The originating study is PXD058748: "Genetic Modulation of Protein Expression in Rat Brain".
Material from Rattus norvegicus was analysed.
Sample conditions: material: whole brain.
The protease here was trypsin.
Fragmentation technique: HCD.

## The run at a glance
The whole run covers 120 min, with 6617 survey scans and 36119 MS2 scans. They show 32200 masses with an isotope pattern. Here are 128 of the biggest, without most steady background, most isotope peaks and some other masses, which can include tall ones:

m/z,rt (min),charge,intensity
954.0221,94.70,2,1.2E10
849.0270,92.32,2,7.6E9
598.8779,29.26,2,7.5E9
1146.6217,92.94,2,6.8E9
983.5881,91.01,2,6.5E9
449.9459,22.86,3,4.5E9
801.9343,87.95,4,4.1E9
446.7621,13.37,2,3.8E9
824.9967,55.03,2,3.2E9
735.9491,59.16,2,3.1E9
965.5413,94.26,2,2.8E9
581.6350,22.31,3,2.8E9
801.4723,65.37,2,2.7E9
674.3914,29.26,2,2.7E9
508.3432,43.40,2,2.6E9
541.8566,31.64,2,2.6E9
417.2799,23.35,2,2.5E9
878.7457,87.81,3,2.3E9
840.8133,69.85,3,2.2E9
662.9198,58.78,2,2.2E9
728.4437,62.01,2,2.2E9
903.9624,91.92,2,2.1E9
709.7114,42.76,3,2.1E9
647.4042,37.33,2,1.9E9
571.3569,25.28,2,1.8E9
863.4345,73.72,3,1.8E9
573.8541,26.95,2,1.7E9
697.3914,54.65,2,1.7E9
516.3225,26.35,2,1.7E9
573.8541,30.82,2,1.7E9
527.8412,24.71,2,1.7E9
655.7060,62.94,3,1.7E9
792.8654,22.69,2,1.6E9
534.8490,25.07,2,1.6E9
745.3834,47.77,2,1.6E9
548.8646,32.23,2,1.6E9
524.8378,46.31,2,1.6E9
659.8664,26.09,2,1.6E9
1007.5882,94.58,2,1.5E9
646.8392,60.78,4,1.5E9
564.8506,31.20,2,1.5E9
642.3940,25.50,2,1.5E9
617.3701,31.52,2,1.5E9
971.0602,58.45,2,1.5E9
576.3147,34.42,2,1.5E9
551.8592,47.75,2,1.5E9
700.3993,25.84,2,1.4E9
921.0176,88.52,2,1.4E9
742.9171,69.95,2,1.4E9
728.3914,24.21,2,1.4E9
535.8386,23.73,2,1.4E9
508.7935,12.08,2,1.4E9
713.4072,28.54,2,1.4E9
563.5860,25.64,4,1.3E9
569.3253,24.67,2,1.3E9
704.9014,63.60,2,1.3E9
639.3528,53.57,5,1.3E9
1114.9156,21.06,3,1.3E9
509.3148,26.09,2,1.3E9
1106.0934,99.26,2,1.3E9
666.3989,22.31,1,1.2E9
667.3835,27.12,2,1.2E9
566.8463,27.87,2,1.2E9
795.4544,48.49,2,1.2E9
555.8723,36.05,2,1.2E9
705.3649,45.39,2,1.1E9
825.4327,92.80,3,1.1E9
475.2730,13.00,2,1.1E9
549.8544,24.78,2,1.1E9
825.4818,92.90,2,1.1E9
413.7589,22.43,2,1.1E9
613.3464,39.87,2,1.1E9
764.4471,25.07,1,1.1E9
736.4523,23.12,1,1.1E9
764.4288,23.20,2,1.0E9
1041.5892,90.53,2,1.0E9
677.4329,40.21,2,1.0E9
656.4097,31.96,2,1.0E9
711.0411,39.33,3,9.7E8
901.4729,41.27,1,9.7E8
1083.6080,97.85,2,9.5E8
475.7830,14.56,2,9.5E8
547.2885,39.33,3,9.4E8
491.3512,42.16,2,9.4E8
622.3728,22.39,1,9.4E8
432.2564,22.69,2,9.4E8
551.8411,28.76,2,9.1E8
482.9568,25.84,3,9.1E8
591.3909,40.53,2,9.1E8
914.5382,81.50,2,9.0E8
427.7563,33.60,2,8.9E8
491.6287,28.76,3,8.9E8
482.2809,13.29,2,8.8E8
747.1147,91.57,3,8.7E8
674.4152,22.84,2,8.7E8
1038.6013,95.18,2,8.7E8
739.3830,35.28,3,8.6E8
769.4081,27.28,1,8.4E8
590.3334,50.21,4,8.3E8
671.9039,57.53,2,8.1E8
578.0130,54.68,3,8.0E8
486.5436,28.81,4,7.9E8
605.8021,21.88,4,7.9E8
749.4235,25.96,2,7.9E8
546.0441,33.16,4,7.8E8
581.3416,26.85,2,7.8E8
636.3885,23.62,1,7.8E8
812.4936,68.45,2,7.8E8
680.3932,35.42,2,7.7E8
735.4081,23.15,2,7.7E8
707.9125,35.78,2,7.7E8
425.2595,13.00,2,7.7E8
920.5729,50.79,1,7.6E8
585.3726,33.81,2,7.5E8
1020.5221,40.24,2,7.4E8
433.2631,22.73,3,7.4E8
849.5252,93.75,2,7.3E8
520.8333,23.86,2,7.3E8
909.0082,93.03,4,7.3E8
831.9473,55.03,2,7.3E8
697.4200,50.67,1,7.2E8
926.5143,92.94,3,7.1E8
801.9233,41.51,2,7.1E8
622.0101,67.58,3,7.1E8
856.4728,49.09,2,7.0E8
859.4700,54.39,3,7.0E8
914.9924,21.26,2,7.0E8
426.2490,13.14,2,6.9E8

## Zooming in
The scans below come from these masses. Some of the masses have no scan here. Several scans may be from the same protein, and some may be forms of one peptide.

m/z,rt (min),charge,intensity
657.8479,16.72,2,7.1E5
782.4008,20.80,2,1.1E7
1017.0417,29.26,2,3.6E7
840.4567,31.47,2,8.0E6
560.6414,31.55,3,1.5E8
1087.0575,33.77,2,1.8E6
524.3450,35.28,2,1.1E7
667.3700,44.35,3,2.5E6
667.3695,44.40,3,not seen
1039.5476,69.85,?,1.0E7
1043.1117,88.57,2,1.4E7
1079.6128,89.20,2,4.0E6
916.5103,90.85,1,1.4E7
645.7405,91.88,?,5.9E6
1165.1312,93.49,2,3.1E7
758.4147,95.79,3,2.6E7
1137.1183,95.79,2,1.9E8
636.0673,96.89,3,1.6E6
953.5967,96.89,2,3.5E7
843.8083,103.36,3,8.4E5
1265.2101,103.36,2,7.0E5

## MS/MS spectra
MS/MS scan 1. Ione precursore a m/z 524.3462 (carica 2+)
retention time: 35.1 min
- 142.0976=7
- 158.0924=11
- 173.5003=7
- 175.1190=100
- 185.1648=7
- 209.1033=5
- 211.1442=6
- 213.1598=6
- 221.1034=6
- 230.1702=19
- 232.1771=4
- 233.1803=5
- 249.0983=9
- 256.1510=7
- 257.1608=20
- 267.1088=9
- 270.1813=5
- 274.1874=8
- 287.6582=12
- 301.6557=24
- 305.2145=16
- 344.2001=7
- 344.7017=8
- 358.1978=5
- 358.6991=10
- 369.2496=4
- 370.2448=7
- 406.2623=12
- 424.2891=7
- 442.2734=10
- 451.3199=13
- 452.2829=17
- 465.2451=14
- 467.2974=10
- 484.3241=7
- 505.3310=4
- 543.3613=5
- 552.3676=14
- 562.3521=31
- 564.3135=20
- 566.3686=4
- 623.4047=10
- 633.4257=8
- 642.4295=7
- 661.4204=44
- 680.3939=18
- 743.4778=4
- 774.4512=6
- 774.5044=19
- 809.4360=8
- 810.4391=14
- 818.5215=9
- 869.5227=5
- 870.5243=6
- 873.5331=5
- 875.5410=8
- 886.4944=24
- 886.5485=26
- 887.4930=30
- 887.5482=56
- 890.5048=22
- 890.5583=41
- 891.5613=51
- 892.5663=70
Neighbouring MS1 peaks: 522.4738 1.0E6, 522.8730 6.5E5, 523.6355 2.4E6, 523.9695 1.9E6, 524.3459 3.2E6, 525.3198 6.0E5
Fragment annotation:
158.0924	y1-NH3
175.1190	y1
257.1608	y2-NH3
270.1813	internal GVI
274.1874	y2
305.2145	intact tag
369.2496	internal VGVI
370.2448	y3-NH3
406.2623	b1
505.3310	b2
543.3613	y5
562.3521	b3
633.4257	a4
642.4295	y6
661.4204	b4
774.5044	b5
ID: (+304.21)-TVGVIVR (confidence 99%)

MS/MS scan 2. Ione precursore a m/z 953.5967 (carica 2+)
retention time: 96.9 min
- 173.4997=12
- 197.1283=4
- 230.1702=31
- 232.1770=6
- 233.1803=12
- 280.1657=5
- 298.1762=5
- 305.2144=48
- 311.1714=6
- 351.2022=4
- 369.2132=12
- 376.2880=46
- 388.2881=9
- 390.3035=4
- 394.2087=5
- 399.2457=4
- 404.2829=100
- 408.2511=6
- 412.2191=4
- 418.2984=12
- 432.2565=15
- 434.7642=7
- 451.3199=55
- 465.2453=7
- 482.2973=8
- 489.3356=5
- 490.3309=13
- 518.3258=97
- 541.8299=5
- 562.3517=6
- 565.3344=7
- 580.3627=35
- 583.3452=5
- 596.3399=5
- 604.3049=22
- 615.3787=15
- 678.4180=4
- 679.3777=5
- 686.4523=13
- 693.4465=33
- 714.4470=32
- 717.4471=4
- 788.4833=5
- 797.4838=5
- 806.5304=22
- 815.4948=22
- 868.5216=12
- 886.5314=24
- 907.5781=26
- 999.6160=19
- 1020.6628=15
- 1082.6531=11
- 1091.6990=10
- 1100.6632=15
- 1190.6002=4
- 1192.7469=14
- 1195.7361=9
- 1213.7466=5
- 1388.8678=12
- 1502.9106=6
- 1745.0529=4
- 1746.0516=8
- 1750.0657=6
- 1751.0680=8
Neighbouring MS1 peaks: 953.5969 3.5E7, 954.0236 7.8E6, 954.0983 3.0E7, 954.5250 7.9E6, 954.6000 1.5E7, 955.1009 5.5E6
Fragment annotation:
197.1283	internal PV
280.1657	internal PVT-H2O
298.1762	internal PVT
305.2144	intact tag
311.1714	internal NPV
369.2132	internal PVTA
376.2880	a1
404.2829	b1
412.2191	internal NPVT
451.3199	y1
482.2973	internal PVTAL
490.3309	a2
518.3258	b2
562.3517	y2-H2O
580.3627	y2
583.3452	internal PVTALT
615.3787	b3
686.4523	a4
693.4465	y3
714.4470	b4
797.4838	b5-H2O
806.5304	y4
815.4948	b5
868.5216	b6-H2O
886.5314	b6
907.5781	y5
999.6160	b7
1020.6628	y6
1082.6531	b8-H2O
1091.6990	y7
1100.6632	b8
1192.7469	y8
1195.7361	b9-H2O
1213.7466	b9
1388.8678	y10
1502.9106	y11
ID: (+304.21)-VNPVTALTLLEK(+304.21) (confidence 99%)
Likely also present: (+304.21)-LAVEALSSLDGDLSGR (2+), giving y4 432.2565, b2 489.3356, y6 604.3049, b4 717.4471, b5 788.4833, y12 1190.6002

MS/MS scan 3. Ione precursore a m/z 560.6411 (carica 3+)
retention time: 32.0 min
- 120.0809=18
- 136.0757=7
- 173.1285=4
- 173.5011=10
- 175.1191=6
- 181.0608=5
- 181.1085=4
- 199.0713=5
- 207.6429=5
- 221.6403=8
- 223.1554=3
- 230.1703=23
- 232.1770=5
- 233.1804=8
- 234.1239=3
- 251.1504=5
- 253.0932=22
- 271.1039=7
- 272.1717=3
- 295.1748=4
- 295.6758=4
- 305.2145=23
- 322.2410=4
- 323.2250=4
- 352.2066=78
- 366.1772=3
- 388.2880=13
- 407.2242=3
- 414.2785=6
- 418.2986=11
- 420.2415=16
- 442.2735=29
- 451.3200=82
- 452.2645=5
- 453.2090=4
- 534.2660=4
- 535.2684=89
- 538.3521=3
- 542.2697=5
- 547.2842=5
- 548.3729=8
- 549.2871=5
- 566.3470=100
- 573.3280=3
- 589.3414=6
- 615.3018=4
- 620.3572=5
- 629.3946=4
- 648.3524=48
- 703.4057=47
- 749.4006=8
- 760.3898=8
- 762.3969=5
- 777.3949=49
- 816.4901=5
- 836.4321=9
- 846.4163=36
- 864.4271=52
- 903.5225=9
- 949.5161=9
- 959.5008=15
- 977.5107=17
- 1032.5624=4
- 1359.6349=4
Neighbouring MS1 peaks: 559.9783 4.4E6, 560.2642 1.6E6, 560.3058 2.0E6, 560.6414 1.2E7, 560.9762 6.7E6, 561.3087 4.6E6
Fragment annotation:
223.1554	internal LH-CO
251.1504	internal LH
253.0932	internal HD
305.2145	intact tag
352.2066	y3 2+
366.1772	internal LHD
420.2415	b1
451.3200	y1
452.2645	y5 2+
453.2090	internal SLHD
535.2684	b2
566.3470	y2
573.3280	y7 2+
615.3018	b8 2+
620.3572	a3
648.3524	b3
703.4057	y3
749.4006	a4
777.3949	b4
816.4901	y4
836.4321	a5
846.4163	b5-H2O
864.4271	b5
903.5225	y5
949.5161	a6
959.5008	b6-H2O
977.5107	b6
1032.5624	y6
ID: (+304.21)-DDIESLHDK(+304.21) (confidence 99%)

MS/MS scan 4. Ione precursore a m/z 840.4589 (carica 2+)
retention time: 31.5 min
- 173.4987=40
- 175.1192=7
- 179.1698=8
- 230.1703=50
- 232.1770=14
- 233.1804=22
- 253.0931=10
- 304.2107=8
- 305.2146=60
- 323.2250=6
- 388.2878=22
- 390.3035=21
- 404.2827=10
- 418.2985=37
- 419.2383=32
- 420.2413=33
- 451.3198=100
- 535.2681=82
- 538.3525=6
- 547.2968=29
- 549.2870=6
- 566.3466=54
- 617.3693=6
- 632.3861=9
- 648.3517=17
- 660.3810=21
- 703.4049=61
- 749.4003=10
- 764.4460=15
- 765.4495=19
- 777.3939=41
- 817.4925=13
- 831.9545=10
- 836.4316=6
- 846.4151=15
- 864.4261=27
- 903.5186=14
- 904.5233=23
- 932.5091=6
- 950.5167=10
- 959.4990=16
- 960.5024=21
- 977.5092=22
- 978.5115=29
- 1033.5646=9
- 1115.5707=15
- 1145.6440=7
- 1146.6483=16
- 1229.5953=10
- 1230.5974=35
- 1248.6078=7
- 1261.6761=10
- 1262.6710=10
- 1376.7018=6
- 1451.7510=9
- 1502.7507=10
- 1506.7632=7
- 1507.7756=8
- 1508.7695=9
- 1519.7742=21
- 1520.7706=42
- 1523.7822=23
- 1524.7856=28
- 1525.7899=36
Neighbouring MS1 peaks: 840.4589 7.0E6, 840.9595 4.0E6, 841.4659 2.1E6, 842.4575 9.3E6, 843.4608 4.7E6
The same neutral mass as scan 3, in a different charge state and at about the same time. The peaks in common include scan 3's b3, b4, b5, b6, y1, y2, y3 and y5.
Fragment annotation:
305.2146	intact tag
420.2413	b1
451.3198	y1
535.2681	b2
566.3466	y2
648.3517	b3
703.4049	y3
749.4003	a4
777.3939	b4
836.4316	a5
846.4151	b5-H2O
864.4261	b5
903.5186	y5
959.4990	b6-H2O
977.5092	b6
1145.6440	y7
1229.5953	b8
ID: (+304.21)-DDIESLHDK(+304.21) (confidence 99%)

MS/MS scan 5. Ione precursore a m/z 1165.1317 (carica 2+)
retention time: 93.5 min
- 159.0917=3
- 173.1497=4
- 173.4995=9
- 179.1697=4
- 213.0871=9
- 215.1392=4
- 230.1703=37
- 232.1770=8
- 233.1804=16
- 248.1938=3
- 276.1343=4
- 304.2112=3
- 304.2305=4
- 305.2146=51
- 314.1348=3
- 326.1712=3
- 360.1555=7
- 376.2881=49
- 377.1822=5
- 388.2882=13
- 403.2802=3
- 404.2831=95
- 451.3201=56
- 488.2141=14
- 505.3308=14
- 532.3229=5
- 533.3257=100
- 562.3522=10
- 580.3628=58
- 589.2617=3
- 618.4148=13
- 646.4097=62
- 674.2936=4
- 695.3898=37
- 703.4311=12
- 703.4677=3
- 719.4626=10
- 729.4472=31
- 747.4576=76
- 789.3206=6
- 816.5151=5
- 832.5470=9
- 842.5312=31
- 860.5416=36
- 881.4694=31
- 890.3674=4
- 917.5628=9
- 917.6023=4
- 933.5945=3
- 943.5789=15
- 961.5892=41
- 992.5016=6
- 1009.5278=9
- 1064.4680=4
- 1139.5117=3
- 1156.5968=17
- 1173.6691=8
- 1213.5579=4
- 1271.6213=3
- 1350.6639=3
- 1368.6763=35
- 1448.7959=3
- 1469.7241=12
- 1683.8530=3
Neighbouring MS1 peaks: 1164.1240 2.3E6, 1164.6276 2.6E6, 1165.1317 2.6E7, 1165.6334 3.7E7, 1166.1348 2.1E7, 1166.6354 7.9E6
Fragment annotation:
159.0917	imm(W)
213.0871	internal PD
215.1392	internal LT
276.1343	internal FQ
305.2146	intact tag
314.1348	internal TPD
360.1555	internal PDF
376.2881	a1
404.2831	b1
451.3201	y1
488.2141	internal PDFQ
505.3308	a2
533.3257	b2
562.3522	y2-H2O
580.3628	y2
618.4148	a3
646.4097	b3
674.2936	internal PDFQW
695.3898	y3
719.4626	a4
729.4472	b4-H2O
747.4576	b4
789.3206	internal PDFQWD
832.5470	a5
842.5312	b5-H2O
860.5416	b5
881.4694	y4
933.5945	a6
943.5789	b6-H2O
961.5892	b6
992.5016	y5-NH3
1009.5278	y5
1156.5968	y6
1173.6691	b8
1271.6213	y7
1350.6639	y8-H2O
1368.6763	y8
1448.7959	b10
1469.7241	y9
1683.8530	y11
ID: (+304.21)-VELTITPDFQWDEK(+304.21) (confidence 99%)

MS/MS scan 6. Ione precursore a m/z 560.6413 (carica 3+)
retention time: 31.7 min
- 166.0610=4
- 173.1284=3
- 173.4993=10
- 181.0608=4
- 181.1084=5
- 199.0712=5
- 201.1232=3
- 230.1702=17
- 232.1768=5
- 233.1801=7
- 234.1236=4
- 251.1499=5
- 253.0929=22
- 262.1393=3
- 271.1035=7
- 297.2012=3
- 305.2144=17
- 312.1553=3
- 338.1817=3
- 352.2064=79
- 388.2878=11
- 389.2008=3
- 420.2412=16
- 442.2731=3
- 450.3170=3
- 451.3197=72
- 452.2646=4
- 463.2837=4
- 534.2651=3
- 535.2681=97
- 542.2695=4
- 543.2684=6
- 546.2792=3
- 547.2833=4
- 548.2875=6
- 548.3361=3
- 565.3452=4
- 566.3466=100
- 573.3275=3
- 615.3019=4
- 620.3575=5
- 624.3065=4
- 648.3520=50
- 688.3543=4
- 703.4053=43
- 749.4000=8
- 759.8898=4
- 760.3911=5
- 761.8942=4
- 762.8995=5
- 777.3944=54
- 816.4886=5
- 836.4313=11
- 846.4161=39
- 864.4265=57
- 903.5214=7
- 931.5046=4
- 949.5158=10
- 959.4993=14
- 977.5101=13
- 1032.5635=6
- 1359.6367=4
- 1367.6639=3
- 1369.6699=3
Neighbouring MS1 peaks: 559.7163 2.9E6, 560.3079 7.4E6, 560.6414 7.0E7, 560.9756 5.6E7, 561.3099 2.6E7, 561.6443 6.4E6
Same precursor as scan 3 and at about the same time. The peaks in common include scan 3's y2, y3, y3 2+, y4, y5, y5 2+, y6 and y7 2+.
Fragment annotation:
173.1284	internal SL-CO
201.1232	internal SL
251.1499	internal LH
253.0929	internal HD
305.2144	intact tag
338.1817	internal SLH
352.2064	y3 2+
420.2412	b1
451.3197	y1
452.2646	y5 2+
535.2681	b2
548.3361	y2-H2O
566.3466	y2
573.3275	y7 2+
615.3019	b8 2+
620.3575	a3
648.3520	b3
703.4053	y3
749.4000	a4
777.3944	b4
816.4886	y4
836.4313	a5
846.4161	b5-H2O
864.4265	b5
903.5214	y5
949.5158	a6
959.4993	b6-H2O
977.5101	b6
1032.5635	y6
ID: (+304.21)-DDIESLHDK(+304.21) (confidence 99%)

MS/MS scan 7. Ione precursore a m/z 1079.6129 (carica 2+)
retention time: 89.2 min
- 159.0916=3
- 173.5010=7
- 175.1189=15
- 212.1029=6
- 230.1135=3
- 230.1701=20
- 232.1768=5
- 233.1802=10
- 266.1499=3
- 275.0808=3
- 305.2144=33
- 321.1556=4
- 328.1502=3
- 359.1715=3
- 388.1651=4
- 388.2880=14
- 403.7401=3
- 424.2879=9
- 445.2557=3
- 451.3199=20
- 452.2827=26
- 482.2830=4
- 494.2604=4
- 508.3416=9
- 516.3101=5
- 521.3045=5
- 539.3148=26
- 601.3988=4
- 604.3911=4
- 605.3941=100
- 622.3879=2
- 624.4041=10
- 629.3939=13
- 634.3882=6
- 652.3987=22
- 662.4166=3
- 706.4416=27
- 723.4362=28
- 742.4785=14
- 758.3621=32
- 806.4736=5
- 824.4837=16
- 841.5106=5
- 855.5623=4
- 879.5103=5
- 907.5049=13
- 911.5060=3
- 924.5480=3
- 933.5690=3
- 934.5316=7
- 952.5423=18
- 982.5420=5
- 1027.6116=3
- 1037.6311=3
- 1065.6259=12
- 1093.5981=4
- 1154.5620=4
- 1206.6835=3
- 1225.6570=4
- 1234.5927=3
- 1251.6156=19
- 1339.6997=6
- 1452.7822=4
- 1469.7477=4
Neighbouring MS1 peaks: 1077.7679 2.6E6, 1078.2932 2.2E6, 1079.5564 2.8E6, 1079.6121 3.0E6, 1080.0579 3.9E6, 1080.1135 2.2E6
Fragment annotation:
212.1029	internal TQ-H2O
230.1135	internal TQ
275.0808	internal C(+57.02)N
305.2144	intact tag
388.1651	internal IC(+57.02)N
424.2879	a1
451.3199	y1
452.2827	b1
508.3416	y2
521.3045	b2-H2O
539.3148	b2
605.3941	y3
624.4041	a3
634.3882	b3-H2O
652.3987	b3
706.4416	y4
723.4362	b4
806.4736	b5-H2O
824.4837	b5
924.5480	a6
933.5690	y6
934.5316	b6-H2O
952.5423	b6
1037.6311	a7
1065.6259	b7
1093.5981	y7
1206.6835	y8
1225.6570	b8
1339.6997	b9
1452.7822	b10
ID: (+304.21)-FSIATQIC(+57.02)NITPGK(+304.21) (confidence 99%)

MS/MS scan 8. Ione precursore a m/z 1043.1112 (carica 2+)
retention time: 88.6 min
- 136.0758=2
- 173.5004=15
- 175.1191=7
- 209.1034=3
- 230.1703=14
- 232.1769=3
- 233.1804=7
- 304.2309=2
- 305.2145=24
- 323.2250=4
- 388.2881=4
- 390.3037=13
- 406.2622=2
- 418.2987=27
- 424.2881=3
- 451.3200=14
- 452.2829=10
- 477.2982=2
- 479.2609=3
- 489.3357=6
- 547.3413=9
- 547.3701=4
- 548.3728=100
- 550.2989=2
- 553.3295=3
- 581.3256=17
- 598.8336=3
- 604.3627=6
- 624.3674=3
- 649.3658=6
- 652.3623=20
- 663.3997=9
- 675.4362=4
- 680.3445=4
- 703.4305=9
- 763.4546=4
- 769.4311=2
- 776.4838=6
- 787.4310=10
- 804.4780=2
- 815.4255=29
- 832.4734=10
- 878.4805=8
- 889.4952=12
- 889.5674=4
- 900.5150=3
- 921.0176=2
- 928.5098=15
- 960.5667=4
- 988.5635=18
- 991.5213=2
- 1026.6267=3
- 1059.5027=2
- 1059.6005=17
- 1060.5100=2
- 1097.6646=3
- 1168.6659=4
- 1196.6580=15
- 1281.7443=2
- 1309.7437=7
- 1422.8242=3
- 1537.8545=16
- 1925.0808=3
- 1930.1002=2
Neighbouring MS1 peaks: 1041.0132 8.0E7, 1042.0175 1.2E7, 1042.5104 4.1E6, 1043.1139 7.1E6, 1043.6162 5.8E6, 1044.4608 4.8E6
Fragment annotation:
209.1034	internal AH
305.2145	intact tag
390.3037	a1
418.2987	b1
451.3200	y1
479.2609	internal HIID
547.3413	b2
548.3728	y2
598.8336	b9 2+
604.3627	b3
663.3997	y3
675.4362	a4
703.4305	b4
769.4311	b12 2+
776.4838	y4
804.4780	a5
832.4734	b5
889.4952	b6
889.5674	y5
960.5667	a7
988.5635	b7
1026.6267	y6
1059.6005	b8
1097.6646	y7
1168.6659	a9
1196.6580	b9
1281.7443	a10
1309.7437	b10
1422.8242	b11
1537.8545	b12
ID: (+304.21)-LEGVEGVAHIIDPK(+304.21) (confidence 99%)

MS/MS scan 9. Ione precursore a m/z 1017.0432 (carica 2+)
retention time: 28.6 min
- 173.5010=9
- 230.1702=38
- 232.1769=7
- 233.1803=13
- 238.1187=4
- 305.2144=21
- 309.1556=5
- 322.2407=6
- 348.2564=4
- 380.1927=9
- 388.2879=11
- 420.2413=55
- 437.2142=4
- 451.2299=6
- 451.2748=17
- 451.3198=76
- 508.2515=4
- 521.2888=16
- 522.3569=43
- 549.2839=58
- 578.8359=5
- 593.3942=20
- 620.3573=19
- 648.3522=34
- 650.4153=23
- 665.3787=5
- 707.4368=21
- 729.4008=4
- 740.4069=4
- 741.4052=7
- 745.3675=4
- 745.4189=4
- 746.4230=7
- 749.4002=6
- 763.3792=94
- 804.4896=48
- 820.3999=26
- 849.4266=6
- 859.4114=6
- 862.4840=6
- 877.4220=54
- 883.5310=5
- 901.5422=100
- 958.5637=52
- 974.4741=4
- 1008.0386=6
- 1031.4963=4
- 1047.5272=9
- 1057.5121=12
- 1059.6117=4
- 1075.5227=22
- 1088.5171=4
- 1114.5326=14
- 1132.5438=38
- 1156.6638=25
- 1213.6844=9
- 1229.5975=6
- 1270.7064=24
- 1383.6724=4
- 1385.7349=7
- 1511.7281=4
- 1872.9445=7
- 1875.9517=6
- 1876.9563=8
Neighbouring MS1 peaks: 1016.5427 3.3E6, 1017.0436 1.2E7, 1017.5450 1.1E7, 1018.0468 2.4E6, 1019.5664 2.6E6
Fragment annotation:
305.2144	intact tag
309.1556	internal GPPG
380.1927	internal PPGGA
420.2413	b1
451.2299	internal PPGGAA
451.3198	y1
521.2888	a2
522.3569	y2
549.2839	b2
578.8359	y10 2+
593.3942	y3
620.3573	a3
648.3522	b3
650.4153	y4
707.4368	y5
745.3675	b4-H2O
763.3792	b4
804.4896	y6
820.3999	b5
849.4266	a6
859.4114	b6-H2O
877.4220	b6
901.5422	y7
958.5637	y8
974.4741	b7
1008.0386	parent-H2O 2+
1047.5272	a8
1057.5121	b8-H2O
1059.6117	y9
1075.5227	b8
1114.5326	b9-H2O
1132.5438	b9
1156.6638	y10
1213.6844	y11
1229.5975	b10
1270.7064	y12
1383.6724	b12
1385.7349	y13
1511.7281	b14
ID: (+304.21)-DEVDGGPTGPPGGAAK(+304.21) (confidence 99%)

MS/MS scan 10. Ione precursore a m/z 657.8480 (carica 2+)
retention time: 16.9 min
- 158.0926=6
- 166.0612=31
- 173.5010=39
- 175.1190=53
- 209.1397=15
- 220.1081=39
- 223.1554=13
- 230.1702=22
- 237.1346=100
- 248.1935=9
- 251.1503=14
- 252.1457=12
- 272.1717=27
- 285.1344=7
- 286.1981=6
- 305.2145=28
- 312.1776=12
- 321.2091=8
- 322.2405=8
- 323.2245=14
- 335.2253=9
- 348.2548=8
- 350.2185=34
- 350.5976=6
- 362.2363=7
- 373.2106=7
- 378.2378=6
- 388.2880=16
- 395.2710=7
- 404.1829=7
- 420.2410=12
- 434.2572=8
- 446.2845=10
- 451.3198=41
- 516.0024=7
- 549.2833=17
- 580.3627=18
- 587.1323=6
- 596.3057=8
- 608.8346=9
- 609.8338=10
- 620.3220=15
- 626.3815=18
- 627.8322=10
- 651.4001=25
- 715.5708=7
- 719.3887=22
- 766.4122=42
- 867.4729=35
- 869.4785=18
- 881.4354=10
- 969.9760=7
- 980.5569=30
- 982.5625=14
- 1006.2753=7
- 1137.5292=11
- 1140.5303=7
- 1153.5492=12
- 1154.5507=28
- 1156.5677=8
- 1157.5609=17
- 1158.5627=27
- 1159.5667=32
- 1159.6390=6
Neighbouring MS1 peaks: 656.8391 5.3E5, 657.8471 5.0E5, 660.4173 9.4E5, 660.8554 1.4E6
Fragment annotation:
158.0926	y1-NH3
175.1190	y1
305.2145	intact tag
312.1776	y2
434.2572	b1
549.2833	b2
596.3057	y4
620.3220	b3
719.3887	b4
766.4122	y6
881.4354	y7
ID: (+304.21)-EDAVHFHR (confidence 98%)

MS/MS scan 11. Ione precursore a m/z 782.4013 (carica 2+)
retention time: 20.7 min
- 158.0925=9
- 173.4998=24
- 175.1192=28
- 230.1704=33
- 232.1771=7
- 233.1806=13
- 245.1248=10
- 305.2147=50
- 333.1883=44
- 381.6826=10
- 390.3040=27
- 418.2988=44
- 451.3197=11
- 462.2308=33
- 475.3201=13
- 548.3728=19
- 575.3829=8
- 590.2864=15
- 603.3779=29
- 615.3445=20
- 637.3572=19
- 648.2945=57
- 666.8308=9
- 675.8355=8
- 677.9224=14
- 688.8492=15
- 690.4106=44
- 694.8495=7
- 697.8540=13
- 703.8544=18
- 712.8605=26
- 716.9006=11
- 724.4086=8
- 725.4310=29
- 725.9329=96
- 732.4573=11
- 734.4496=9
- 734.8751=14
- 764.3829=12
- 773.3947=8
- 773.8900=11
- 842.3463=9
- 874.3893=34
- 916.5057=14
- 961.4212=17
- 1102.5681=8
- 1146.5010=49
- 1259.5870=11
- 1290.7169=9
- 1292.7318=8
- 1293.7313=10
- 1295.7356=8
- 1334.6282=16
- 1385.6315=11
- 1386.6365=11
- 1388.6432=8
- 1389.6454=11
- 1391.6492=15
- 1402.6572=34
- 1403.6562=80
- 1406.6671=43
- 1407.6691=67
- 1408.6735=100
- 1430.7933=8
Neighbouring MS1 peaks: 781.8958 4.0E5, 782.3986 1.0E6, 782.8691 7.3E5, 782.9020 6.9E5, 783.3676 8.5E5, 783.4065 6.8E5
Fragment annotation:
158.0925	y1-NH3
175.1192	y1
245.1248	y2-NH3
305.2147	intact tag
333.1883	y3
390.3040	a1
418.2988	b1
462.2308	y4
475.3201	b2
575.3829	a3
603.3779	b3
648.2945	y6
690.4106	b4
773.3947	parent-H2O 2+
773.8900	parent-NH3 2+
874.3893	y8
916.5057	b6
961.4212	y9
1102.5681	b8
1146.5010	y11
ID: (+304.21)-LGQSPEGEEASR (confidence 99%)

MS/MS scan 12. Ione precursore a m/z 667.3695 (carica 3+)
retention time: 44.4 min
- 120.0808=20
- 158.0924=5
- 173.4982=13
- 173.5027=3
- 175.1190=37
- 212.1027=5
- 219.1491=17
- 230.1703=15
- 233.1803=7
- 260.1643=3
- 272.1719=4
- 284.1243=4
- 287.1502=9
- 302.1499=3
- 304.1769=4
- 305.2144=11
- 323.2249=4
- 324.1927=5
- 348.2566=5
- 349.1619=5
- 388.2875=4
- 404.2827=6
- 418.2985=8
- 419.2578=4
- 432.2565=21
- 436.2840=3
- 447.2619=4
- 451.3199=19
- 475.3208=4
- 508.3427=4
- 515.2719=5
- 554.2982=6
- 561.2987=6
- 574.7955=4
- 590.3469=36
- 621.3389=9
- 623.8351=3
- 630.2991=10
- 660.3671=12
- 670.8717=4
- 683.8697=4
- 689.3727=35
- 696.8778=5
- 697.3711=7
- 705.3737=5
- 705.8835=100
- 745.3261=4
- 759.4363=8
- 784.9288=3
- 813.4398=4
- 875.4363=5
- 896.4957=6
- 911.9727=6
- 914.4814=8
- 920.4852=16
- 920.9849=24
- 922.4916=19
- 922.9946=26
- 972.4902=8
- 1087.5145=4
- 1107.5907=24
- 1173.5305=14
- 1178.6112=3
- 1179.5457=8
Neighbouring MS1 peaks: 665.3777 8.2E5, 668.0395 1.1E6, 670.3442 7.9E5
Fragment annotation:
120.0808	imm(F)
158.0924	y1-NH3
175.1190	y1
212.1027	internal PN
304.1769	internal FR
305.2144	intact tag
349.1619	internal PNH
418.2985	b1
432.2565	y4
447.2619	b5 2+
475.3208	b2
515.2719	internal FRPN
554.2982	y10 2+
561.2987	y5
590.3469	b3
621.3389	b8 2+
623.8351	y11-NH3 2+
660.3671	y6
670.8717	b9 2+
696.8778	y12-H2O 2+
697.3711	y12-NH3 2+
705.8835	y12 2+
759.4363	y7
784.9288	b11 2+
813.4398	b12 2+
896.4957	y8
1107.5907	y10
ID: (+304.21)-IGDFRPNHVVEGTVR (confidence 99%)

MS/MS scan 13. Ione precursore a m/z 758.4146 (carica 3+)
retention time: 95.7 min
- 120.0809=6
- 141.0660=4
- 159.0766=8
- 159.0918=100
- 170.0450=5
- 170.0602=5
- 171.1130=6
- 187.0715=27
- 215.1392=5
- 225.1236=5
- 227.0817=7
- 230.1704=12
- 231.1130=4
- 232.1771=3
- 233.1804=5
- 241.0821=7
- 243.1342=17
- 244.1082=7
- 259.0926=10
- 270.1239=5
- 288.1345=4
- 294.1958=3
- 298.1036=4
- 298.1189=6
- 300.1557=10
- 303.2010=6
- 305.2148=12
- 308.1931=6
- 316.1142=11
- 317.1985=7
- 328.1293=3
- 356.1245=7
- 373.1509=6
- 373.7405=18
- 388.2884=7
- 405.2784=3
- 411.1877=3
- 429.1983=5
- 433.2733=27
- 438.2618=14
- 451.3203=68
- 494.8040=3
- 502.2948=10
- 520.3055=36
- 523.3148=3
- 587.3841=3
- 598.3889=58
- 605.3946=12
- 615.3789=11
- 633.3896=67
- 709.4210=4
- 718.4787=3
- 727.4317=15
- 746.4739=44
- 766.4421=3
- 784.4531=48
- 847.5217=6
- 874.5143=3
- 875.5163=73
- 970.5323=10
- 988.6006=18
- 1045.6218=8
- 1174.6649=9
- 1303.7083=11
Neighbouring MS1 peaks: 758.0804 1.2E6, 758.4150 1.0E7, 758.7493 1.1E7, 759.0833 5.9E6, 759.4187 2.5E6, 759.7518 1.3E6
Fragment annotation:
120.0809	imm(F)
159.0766	internal GE-CO
159.0918	imm(W)
171.1130	internal LG
187.0715	internal GE
215.1392	internal LE-CO
225.1236	internal LE-H2O
241.0821	internal EE-H2O
243.1342	internal LE
244.1082	internal WG
259.0926	internal EE
298.1036	internal GEE-H2O
300.1557	internal ELG
305.2148	intact tag
316.1142	internal GEE
373.1509	internal EWG
405.2784	a1
429.1983	internal ELGE
433.2733	b1
451.3203	y1
502.2948	b2-H2O
520.3055	b2
598.3889	y2
605.3946	a3
615.3789	b3-H2O
633.3896	b3
709.4210	y3-H2O
718.4787	a4
727.4317	y3
746.4739	b4
766.4421	y4-H2O
784.4531	y4
847.5217	a5
875.5163	b5
970.5323	y5
988.6006	b6
1045.6218	b7
1174.6649	b8
1303.7083	b9
ID: (+304.21)-QSILELGEEWGEFK(+304.21) (confidence 99%)

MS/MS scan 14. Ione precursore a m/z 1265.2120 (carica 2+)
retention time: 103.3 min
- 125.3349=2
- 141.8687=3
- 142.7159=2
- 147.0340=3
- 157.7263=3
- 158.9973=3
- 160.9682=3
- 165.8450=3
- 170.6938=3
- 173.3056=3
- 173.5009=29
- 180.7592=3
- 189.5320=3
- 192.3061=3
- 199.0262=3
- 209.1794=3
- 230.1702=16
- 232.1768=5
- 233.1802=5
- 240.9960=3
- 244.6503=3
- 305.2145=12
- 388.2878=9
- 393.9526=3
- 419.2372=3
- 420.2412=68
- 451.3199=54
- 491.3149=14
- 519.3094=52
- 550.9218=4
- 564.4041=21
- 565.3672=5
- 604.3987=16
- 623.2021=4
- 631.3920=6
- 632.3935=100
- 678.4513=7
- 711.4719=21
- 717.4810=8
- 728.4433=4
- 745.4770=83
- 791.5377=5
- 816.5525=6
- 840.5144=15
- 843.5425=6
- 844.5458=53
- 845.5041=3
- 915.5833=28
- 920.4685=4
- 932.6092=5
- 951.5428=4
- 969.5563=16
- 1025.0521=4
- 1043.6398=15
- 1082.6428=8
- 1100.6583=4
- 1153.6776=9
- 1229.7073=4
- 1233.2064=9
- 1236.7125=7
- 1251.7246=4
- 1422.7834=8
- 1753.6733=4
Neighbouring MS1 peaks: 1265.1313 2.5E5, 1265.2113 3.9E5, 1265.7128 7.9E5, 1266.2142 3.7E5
Fragment annotation:
305.2145	intact tag
420.2412	b1
451.3199	y1
491.3149	a2
519.3094	b2
564.4041	y2
604.3987	a3
632.3935	b3
711.4719	y3
717.4810	a4
745.4770	b4
816.5525	a5
840.5144	y4
844.5458	b5
915.5833	b6
951.5428	y5-H2O
969.5563	y5
1043.6398	b7
1082.6428	y6
1100.6583	b8
1153.6776	y7
1229.7073	b9
1233.2064	parent-CH4SO 2+
1236.7125	y8-CH4SO
1422.7834	y10-CH4SO
ID: (+304.21)-DVLLVAQGEM(+15.99)ALEEFLK(+304.21) (confidence 99%)

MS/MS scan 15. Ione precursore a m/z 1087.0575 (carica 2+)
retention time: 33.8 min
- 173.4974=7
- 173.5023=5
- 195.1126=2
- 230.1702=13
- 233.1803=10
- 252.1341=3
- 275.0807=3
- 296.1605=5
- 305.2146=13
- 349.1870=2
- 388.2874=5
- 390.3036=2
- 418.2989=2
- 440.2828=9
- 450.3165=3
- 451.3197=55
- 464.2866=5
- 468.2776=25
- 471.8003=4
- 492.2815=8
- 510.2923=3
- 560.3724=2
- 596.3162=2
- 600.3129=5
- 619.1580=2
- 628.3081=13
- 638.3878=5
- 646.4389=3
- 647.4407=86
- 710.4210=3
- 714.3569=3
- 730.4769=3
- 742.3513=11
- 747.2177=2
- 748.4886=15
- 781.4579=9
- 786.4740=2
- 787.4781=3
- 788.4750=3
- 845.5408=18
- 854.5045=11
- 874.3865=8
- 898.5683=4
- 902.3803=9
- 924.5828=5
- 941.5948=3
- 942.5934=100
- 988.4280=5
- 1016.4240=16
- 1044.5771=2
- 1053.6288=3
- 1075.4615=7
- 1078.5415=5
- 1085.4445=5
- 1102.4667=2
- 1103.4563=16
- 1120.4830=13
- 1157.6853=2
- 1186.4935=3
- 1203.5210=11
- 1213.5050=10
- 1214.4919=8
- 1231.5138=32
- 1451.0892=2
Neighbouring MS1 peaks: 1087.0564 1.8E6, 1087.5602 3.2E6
Fragment annotation:
195.1126	internal PP
275.0807	internal C(+57.02)N
296.1605	internal PPT
305.2146	intact tag
440.2828	a1
451.3197	y1
468.2776	b1
471.8003	y6 2+
492.2815	internal PPTPV
600.3129	a2
628.3081	b2
647.4407	y3
714.3569	a3
730.4769	y4-H2O
742.3513	b3
748.4886	y4
845.5408	y5
874.3865	a4
902.3803	b4
924.5828	y6-H2O
942.5934	y6
988.4280	a5
1016.4240	b5
1053.6288	y7-NH3
1075.4615	a6
1078.5415	parent-NH3 2+
1085.4445	b6-H2O
1103.4563	b6
1157.6853	y8
1203.5210	a7
1213.5050	b7-H2O
1214.4919	b7-NH3
1231.5138	b7
ID: (+304.21)-YC(+57.02)NC(+57.02)NSQPPTPVK(+304.21) (confidence 99%)

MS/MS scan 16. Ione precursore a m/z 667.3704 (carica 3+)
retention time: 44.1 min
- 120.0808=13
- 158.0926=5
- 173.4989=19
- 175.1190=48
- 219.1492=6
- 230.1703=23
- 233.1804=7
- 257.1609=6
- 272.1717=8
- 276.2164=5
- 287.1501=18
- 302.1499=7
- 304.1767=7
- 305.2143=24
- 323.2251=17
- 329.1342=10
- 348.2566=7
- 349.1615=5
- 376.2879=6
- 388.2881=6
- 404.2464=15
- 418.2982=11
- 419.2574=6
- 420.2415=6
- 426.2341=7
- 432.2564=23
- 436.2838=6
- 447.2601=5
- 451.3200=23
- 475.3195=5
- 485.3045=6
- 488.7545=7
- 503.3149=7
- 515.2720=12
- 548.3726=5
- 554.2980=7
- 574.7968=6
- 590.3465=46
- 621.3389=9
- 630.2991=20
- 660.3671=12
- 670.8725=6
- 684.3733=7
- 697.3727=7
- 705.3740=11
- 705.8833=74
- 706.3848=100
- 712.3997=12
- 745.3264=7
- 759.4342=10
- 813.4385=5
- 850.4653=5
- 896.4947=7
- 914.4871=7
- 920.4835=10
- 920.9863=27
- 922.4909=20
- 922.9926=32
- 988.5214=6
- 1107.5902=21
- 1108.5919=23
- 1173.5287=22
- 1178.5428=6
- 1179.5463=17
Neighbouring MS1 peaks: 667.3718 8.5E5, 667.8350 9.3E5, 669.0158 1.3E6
Same precursor as scan 12 and at about the same time. Shared peaks include that scan's y1, y4, y6, y7, y8, y10, y10 2+ and y12 2+.
Fragment annotation:
120.0808	imm(F)
158.0926	y1-NH3
175.1190	y1
257.1609	y2-NH3
305.2143	intact tag
349.1615	internal PNH
418.2982	b1
432.2564	y4
447.2601	b5 2+
475.3195	b2
515.2720	internal FRPN
554.2980	y10 2+
590.3465	b3
621.3389	b8 2+
660.3671	y6
670.8725	b9 2+
697.3727	y12-NH3 2+
705.8833	y12 2+
706.3848	y12 2+ 13C
759.4342	y7
813.4385	b12 2+
896.4947	y8
1107.5902	y10
1108.5919	y10 13C
ID: (+304.21)-IGDFRPNHVVEGTVR (confidence 99%)

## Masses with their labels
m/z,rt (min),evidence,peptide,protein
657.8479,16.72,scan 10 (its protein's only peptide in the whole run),(+304.21)-EDAVHFHR,Cpox (rests on one peptide)
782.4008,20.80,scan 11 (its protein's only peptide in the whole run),(+304.21)-LGQSPEGEEASR,Pnck (rests on one peptide)
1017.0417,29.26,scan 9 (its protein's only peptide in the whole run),(+304.21)-DEVDGGPTGPPGGAAK(+304.21),Tmem30a (rests on one peptide)
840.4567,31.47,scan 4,(+304.21)-DDIESLHDK(+304.21),Dync1h1
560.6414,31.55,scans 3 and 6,(+304.21)-DDIESLHDK(+304.21),Dync1h1
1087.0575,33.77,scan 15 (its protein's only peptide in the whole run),(+304.21)-YC(+57.02)NC(+57.02)NSQPPTPVK(+304.21),Pacs2 (rests on one peptide)
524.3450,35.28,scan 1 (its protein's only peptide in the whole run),(+304.21)-TVGVIVR,Supt5h (rests on one peptide)
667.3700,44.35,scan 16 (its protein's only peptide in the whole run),(+304.21)-IGDFRPNHVVEGTVR,Kcnj16 (rests on one peptide)
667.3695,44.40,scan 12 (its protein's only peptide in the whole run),(+304.21)-IGDFRPNHVVEGTVR,Kcnj16 (rests on one peptide)
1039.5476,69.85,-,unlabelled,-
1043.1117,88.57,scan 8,(+304.21)-LEGVEGVAHIIDPK(+304.21),Dync1h1
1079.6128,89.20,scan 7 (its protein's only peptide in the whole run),(+304.21)-FSIATQIC(+57.02)NITPGK(+304.21),Kng1 (rests on one peptide)
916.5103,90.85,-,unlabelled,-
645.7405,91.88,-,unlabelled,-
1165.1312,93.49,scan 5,(+304.21)-VELTITPDFQWDEK(+304.21),Snrnp200
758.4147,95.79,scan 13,(+304.21)-QSILELGEEWGEFK(+304.21),Bcat1
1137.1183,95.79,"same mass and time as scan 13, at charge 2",(+304.21)-QSILELGEEWGEFK(+304.21),Bcat1
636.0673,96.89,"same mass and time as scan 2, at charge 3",(+304.21)-VNPVTALTLLEK(+304.21),Exoc6b
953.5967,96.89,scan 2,(+304.21)-VNPVTALTLLEK(+304.21),Exoc6b
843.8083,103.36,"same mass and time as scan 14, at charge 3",(+304.21)-DVLLVAQGEM(+15.99)ALEEFLK(+304.21),Dync1h1
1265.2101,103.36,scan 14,(+304.21)-DVLLVAQGEM(+15.99)ALEEFLK(+304.21),Dync1h1

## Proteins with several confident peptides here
- Scans 3, 4, 6, 8 and 14: 3 peptides of Cytoplasmic dynein 1 heavy chain 1 (Dync1h1, P38650). These scans cover residues 612-620, 1446-1462 and 2242-2255 of its 4644 residues.